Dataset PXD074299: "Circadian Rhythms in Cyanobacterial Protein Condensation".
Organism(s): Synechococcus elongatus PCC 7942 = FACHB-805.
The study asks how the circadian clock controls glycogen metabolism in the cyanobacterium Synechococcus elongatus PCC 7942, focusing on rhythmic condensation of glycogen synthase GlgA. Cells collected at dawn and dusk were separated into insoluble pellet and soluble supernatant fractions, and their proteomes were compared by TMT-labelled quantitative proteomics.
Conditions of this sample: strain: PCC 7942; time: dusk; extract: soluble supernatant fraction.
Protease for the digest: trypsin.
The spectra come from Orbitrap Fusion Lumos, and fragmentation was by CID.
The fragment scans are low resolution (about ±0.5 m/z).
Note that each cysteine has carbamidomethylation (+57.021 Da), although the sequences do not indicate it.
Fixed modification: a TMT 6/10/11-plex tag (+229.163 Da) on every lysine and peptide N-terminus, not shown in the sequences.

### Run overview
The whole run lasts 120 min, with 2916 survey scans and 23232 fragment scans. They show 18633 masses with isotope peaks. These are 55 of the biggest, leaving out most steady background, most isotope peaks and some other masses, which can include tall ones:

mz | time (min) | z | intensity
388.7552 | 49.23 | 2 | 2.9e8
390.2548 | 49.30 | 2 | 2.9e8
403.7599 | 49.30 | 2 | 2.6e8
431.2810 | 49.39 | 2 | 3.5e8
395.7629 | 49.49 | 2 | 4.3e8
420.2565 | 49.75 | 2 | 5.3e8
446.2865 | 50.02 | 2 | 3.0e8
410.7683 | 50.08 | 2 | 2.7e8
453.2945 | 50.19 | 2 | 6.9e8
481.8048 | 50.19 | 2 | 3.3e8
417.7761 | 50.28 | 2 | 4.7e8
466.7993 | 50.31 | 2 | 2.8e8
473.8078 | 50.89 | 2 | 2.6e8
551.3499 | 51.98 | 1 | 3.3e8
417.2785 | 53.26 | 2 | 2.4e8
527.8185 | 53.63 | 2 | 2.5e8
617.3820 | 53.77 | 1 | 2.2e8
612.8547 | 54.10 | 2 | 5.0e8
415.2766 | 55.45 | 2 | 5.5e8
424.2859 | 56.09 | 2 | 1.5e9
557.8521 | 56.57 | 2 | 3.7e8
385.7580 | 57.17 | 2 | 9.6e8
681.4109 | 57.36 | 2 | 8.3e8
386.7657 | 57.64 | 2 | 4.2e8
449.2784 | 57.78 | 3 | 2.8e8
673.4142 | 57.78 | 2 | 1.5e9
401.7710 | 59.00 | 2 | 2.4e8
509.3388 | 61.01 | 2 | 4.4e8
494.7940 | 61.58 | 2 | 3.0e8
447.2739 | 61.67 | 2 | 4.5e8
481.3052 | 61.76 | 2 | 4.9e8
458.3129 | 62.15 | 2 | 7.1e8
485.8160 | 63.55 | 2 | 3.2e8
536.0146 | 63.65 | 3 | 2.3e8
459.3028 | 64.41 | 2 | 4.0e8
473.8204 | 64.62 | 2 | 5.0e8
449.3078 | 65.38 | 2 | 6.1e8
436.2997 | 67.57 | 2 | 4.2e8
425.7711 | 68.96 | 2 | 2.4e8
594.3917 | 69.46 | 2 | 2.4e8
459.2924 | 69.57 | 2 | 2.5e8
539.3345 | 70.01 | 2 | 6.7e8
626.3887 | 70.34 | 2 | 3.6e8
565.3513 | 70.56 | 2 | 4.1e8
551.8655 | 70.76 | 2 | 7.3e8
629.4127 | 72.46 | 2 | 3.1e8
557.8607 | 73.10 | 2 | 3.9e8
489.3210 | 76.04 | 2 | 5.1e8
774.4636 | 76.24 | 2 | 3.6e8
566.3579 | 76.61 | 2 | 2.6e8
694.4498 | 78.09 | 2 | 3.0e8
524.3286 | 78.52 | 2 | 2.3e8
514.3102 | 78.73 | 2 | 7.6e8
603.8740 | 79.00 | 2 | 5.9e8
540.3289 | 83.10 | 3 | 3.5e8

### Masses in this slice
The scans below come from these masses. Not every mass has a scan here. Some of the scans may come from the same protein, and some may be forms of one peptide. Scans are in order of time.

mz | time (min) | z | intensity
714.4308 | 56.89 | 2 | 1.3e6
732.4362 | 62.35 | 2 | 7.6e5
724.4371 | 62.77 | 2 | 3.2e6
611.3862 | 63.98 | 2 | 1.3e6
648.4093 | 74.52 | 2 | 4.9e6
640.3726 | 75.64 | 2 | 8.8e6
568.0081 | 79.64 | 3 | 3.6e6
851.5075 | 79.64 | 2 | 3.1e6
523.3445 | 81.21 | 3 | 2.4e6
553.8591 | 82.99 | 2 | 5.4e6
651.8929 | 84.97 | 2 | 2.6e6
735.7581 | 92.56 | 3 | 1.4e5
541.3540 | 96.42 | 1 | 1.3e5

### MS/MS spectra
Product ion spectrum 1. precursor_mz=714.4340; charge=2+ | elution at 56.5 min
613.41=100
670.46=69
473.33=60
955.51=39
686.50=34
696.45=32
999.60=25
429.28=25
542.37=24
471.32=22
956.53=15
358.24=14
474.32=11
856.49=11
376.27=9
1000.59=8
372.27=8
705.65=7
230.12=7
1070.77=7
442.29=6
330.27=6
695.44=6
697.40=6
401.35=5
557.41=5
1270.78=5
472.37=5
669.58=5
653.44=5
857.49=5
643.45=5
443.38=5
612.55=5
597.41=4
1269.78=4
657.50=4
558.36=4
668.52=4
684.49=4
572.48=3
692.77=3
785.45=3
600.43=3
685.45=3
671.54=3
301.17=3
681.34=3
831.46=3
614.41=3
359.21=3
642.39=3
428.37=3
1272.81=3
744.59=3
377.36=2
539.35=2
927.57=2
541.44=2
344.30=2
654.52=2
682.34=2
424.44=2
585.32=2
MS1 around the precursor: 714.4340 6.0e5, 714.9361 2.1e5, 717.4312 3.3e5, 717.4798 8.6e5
Assignment: QAPASTAVPK (99%)
Fragment ions:
a1 330.27
b1 358.24
y1 376.27
y1 iso1 377.36
a2 401.35
b2 429.28
y2 473.33
y2 iso1 474.32
y3 572.48
b4 597.41
y4 643.45
b5 684.49
y5 744.59
b6 785.45
y6 831.46
b7 856.49
b7 iso1 857.49
a8 927.57
b8 955.51
b8 iso1 956.53
y8 999.60
y8 iso1 1000.59
y9 1070.77

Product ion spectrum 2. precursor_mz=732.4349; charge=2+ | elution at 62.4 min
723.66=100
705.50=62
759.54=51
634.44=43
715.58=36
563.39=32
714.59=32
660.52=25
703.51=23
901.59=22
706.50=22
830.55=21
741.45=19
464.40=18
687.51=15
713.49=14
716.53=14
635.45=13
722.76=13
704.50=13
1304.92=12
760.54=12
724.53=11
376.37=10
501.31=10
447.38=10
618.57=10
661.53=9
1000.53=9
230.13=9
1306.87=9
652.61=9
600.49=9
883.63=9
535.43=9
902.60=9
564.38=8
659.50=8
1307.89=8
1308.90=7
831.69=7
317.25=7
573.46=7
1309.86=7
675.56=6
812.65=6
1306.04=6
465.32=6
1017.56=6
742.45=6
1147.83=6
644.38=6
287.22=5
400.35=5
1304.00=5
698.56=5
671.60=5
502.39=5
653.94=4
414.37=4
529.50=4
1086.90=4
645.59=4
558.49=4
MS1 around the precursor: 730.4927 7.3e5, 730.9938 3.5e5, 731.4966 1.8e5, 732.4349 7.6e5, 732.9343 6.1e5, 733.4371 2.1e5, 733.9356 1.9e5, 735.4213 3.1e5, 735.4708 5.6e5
Assignment: SFVAAP[+15.9949]AQAK (70%) / something unlisted (30%)
Fragment ions:
b1 317.25
y1 376.37
y2 447.38
b2 464.40
b2 iso1 465.32
a3 535.43
y3-NH3 558.49
b3 563.39
b3 iso1 564.38
b4 634.44
b4 iso1 635.45
b5-H2O 687.51
b5 705.50
b5 iso1 706.50
prec-H2O^2 723.66
y5 759.54
y5 iso1 760.54
y6-H2O 812.65
y6 830.55
y6 iso1 831.69
y7-H2O 883.63
y7 901.59
y7 iso1 902.60
y8 or b8-NH3 1000.53
b8 1017.56
y9 1147.83

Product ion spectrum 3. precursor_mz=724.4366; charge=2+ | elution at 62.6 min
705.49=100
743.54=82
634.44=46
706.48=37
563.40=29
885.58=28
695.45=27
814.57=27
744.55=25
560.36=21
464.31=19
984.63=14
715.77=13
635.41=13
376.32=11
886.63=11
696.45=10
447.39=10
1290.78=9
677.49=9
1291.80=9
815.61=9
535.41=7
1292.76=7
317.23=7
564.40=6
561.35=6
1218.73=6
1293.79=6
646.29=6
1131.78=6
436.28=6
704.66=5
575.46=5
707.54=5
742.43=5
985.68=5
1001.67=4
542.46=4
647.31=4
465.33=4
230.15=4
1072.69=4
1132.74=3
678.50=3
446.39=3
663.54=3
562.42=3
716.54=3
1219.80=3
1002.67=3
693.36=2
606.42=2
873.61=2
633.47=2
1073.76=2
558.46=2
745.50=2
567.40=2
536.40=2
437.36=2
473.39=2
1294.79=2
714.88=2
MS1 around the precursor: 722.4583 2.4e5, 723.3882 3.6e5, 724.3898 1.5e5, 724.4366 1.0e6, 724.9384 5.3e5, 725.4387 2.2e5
Assignment: SFVAAPAQAK (99%)
Fragment ions:
b1 317.23
y1 376.32
a2 436.28
b2-H2O 446.39
y2 447.39
b2 464.31
b2 iso1 465.33
a3 535.41
y3-NH3 558.46
b3 563.40
b3 iso1 564.40
y3 575.46
a4 606.42
b4 634.44
b4 iso1 635.41
a5 677.49
b5 705.49
b5 iso1 706.48
prec-H2O^2 715.77
y5 743.54
y5 iso1 744.55
y6 814.57
y6 iso1 815.61
b7 873.61
y7 885.58
y7 iso1 886.63
y8 984.63
y8 iso1 985.68
b8 1001.67
b8 iso1 1002.67
b9 1072.69
b9 iso1 1073.76
y9 1131.78
y9 iso1 1132.74

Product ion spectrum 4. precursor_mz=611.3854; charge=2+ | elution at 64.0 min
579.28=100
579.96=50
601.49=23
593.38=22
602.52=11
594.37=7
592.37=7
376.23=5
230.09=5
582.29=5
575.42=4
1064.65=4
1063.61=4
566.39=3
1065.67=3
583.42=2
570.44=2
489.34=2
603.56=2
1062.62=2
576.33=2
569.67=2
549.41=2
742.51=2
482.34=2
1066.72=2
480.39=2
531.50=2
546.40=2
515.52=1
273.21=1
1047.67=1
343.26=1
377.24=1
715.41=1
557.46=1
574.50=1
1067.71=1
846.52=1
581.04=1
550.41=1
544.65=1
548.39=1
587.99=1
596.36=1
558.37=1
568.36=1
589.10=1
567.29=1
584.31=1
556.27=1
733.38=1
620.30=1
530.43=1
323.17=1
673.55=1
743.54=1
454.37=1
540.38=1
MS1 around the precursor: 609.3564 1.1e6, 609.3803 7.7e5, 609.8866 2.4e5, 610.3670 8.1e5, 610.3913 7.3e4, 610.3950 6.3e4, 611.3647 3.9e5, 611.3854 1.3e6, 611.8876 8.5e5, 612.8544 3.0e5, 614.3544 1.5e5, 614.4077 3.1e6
Assignment: ATM[+15.9949]ALLK (90%)
Fragment ions:
y1 376.23
y1 iso1 377.24
y2 489.34
a4 592.37

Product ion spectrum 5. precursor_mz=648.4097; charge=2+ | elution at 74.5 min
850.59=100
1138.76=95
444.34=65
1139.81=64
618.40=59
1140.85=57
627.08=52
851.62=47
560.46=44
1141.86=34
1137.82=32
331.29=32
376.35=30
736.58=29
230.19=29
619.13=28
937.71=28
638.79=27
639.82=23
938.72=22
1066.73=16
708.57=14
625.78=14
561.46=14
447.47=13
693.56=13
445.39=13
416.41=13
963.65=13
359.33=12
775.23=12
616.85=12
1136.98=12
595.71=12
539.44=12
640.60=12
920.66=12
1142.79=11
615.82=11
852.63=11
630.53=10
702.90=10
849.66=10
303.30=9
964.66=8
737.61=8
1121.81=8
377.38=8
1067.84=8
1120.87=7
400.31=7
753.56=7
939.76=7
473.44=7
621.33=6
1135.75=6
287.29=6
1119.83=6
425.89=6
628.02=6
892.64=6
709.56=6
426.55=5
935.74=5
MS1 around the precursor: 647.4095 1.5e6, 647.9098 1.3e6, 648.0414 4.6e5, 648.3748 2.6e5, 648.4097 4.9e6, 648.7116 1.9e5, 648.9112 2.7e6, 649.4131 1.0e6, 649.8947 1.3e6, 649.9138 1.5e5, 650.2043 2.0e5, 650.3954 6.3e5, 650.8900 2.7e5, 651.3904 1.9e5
Assignment: TLHRISAIR (45%) / something unlisted (55%)
Fragment ions:
a1 303.30
b1 331.29
y3 359.33
a2 416.41
b5^2 425.89
b2 444.34
b2 iso1 445.39
b5 850.59
b5 iso1 851.62
b6-NH3 920.66
b6 937.71
b8 1121.81

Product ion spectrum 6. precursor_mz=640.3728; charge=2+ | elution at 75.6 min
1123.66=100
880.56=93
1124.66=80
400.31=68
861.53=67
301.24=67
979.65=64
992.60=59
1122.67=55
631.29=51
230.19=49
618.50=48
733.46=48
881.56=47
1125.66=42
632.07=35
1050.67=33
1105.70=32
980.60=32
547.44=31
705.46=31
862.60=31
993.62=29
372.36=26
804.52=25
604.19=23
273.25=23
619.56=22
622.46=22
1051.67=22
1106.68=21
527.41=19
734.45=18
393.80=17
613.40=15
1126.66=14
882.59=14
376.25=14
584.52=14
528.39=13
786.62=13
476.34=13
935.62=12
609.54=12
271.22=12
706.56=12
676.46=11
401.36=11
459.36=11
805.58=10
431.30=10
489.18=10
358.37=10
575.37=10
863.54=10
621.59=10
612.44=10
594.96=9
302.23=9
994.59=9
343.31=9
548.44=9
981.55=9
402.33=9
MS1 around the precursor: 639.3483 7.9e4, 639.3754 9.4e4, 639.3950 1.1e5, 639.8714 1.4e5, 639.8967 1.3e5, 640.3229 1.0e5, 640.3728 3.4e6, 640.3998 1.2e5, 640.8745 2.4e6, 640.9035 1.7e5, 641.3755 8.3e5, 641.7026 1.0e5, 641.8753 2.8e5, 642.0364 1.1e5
Assignment: AVFGTVGMIR (99%)
Fragment ions:
y2-NH3 271.22
a1 273.25
b1 301.24
a2 372.36
b2 400.31
b2 iso1 401.36
y4 476.34
b3 547.44
b3 iso1 548.44
y5 575.37
prec-H2O^2 631.29
y6 676.46
b5 705.46
b5 iso1 706.56
y7 733.46
y7 iso1 734.45
b6 804.52
b6 iso1 805.58
b7 861.53
b7 iso1 862.60
y8 880.56
y8 iso1 881.56
y9 979.65
y9 iso1 980.60
b8 992.60
b8 iso1 993.62
b9 1105.70
b9 iso1 1106.68

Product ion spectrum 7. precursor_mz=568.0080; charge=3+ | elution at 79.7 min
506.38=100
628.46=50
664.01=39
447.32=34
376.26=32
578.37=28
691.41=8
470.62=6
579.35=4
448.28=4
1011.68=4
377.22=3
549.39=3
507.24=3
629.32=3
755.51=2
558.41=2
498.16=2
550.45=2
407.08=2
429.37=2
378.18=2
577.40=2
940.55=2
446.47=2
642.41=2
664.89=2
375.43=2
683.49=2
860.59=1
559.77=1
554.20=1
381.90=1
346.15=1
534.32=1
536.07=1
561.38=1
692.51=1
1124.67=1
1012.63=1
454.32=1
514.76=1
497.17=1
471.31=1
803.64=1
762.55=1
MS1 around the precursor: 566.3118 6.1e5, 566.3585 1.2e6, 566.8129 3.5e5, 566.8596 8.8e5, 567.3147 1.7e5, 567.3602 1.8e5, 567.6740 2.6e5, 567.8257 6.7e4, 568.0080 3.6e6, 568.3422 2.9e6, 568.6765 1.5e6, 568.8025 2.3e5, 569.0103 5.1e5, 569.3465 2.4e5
Assignment: INNALGQALMAK (99%)
Fragment ions:
y1 376.26
y1 iso1 377.22
y2 447.32
y2 iso1 448.28
b8^2 506.38
y3 578.37
y3 iso1 579.35
b10^2 628.46
b11^2 664.01
y4 691.41
y4 iso1 692.51
b5 755.51
b7 940.55
b8 1011.68
b8 iso1 1012.63
b9 1124.67

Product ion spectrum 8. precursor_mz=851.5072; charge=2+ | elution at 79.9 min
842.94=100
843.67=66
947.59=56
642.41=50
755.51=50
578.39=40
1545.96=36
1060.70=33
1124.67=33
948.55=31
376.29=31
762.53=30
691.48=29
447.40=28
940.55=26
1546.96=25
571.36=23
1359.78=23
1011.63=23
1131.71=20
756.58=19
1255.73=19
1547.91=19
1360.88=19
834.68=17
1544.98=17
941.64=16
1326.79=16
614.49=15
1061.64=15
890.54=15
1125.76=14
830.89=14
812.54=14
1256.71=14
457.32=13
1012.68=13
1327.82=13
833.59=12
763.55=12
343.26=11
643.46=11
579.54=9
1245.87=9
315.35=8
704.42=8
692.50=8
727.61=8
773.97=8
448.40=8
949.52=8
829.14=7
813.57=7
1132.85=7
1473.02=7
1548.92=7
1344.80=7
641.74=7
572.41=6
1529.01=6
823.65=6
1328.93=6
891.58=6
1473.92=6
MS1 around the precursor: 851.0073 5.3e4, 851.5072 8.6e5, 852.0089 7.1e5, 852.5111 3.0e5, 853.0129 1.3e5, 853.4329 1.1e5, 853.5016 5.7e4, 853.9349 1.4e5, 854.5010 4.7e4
Same neutral mass as scan 7, at another charge and at about the same time. The peaks in common include that scan's b5, b7, b8, b9, y1, y2, y3 and y4.
Assignment: INNALGQALMAK (99%)
Fragment ions:
a1 315.35
b1 343.26
y1 376.29
y2 447.40
y2 iso1 448.40
b2 457.32
b3 571.36
b3 iso1 572.41
y3 578.39
y3 iso1 579.54
a4 614.49
b4 642.41
b4 iso1 643.46
y4 691.48
y4 iso1 692.50
a5 727.61
b5 755.51
b5 iso1 756.58
y5 762.53
y5 iso1 763.55
b6 812.54
b6 iso1 813.57
prec-H2O^2 842.94
y6 890.54
y6 iso1 891.58
b7 940.55
b7 iso1 941.64
y7 947.59
y7 iso1 948.55
b8 1011.63
b8 iso1 1012.68
y8 1060.70
y8 iso1 1061.64
b9 1124.67
b9 iso1 1125.76
y9 1131.71
y9 iso1 1132.85
y10 1245.87
b10 1255.73
b10 iso1 1256.71
b11 1326.79
b11 iso1 1327.82
y11 1359.78
y11 iso1 1360.88

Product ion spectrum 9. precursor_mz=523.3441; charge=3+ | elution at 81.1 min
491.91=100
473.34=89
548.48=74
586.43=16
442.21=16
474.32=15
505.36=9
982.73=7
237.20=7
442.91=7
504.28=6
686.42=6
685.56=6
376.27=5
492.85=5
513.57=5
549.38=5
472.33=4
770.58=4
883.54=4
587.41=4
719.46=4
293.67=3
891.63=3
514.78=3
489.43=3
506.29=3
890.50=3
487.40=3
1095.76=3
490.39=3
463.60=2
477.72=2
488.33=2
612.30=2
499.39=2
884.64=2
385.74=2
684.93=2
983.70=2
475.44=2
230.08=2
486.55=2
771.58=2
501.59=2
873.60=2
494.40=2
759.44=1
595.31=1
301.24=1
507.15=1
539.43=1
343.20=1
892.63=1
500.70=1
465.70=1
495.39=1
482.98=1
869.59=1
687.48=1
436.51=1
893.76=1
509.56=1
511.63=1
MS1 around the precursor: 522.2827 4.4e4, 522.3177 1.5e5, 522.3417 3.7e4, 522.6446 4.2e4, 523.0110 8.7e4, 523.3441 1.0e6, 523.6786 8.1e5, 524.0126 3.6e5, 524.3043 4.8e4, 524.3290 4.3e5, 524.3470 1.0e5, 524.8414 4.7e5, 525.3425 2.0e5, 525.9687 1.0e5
Assignment: LAVEQIVLPK (99%)
Fragment ions:
y2^2 237.20
y1 376.27
b5^2 385.74
b6^2 442.21
y2 473.34
y2 iso1 474.32
b7^2 491.91
b8^2 548.48
y3 586.43
y3 iso1 587.41
y4 685.56
b5 770.58
b5 iso1 771.58
b6 883.54
b6 iso1 884.64
b7 982.73
b7 iso1 983.70
b8 1095.76

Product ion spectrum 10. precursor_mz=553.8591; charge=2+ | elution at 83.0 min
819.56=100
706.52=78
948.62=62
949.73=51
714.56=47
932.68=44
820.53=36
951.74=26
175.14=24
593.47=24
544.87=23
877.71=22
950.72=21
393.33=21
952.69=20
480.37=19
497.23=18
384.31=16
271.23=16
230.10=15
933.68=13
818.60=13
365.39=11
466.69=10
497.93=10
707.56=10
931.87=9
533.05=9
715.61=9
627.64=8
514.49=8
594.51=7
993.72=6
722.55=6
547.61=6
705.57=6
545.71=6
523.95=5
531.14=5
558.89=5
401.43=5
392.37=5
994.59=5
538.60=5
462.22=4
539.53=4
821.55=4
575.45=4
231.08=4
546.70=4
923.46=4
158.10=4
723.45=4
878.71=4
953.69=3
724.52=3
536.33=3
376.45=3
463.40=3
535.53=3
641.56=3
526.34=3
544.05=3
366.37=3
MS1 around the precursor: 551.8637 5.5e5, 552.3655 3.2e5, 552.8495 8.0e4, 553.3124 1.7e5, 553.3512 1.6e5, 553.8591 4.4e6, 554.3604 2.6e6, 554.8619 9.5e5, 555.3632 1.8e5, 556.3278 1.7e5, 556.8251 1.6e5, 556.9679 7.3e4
Assignment: YSLLLLR (99%)
Fragment ions:
y1-NH3 158.10
y1 175.14
y2-NH3 271.23
a1 365.39
y3-NH3 384.31
b1 393.33
y3 401.43
b2 480.37
y4 514.49
prec-H2O^2 544.87
b3-H2O 575.45
b3 593.47
b3 iso1 594.51
y5 627.64
b4 706.52
b4 iso1 707.56
y6 714.56
y6 iso1 715.61
b5 819.56
b5 iso1 820.53
b6 932.68
b6 iso1 933.68

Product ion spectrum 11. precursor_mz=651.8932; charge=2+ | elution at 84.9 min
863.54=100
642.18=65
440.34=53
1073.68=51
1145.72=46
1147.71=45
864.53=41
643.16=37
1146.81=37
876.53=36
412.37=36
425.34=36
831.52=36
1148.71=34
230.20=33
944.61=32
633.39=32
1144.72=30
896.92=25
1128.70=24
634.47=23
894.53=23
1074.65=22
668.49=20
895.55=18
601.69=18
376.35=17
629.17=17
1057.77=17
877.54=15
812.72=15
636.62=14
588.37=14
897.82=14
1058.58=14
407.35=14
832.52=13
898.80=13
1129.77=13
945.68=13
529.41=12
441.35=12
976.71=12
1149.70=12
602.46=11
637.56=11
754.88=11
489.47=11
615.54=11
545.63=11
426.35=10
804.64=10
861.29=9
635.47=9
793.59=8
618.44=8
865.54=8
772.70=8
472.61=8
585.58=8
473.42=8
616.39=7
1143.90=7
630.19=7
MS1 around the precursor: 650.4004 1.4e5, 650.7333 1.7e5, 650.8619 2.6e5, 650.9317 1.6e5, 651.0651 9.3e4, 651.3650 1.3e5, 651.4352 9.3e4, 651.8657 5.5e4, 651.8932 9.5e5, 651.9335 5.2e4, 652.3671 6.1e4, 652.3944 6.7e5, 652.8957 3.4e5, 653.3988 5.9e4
Assignment: PLPMYILAR (99%)
Fragment ions:
a2 412.37
b2 440.34
b2 iso1 441.35
y5-NH3 618.44
y5 635.47
b4 668.49
b5 831.52
b5 iso1 832.52
y7 863.54
y7 iso1 864.53
b6 944.61
b6 iso1 945.68
y8 976.71
b7 1057.77
b7 iso1 1058.58
b8 1128.70
b8 iso1 1129.77

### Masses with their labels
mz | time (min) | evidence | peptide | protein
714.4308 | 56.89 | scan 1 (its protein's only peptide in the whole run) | QAPASTAVPK | Ycf49-like protein (Q31N11) (rests on one peptide)
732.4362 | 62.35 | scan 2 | SFVAAP[+15.9949]AQAK (uncertain) | Iron-regulated ABC transporter permease protein SufD (Q31MF2), if the peptide is right
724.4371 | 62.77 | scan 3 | SFVAAPAQAK | Iron-regulated ABC transporter permease protein SufD (Q31MF2)
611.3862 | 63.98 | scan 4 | ATM[+15.9949]ALLK | nrtA
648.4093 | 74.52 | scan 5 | TLHRISAIR (only a guess) | Single-stranded nucleic acid binding R3H (Q31QL2), if the peptide is right
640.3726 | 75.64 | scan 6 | AVFGTVGMIR | Single-stranded nucleic acid binding R3H (Q31QL2)
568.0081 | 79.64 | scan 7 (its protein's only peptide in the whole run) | INNALGQALMAK | trpB (rests on one peptide)
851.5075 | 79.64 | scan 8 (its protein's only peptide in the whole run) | INNALGQALMAK | trpB (rests on one peptide)
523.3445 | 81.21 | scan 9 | LAVEQIVLPK | Single-stranded nucleic acid binding R3H (Q31QL2)
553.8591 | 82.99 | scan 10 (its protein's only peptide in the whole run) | YSLLLLR | DUF3352 domain-containing protein (Q31QF0) (rests on one peptide)
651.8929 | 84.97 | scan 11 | PLPMYILAR | nrtA
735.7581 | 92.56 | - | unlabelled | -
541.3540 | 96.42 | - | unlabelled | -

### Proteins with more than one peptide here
- Scans 4 and 11: 2 peptides of Nitrate/nitrite binding protein NrtA (nrtA, P38043). These scans cover residues 136-144 and 283-289 of its 443 residues.
- Scans 6 and 9: 2 peptides of Single-stranded nucleic acid binding R3H (Synpcc7942_0625, Q31QL2). These scans cover residues 127-136 and 535-544 of its 588 residues. Scan 5 may belong here too.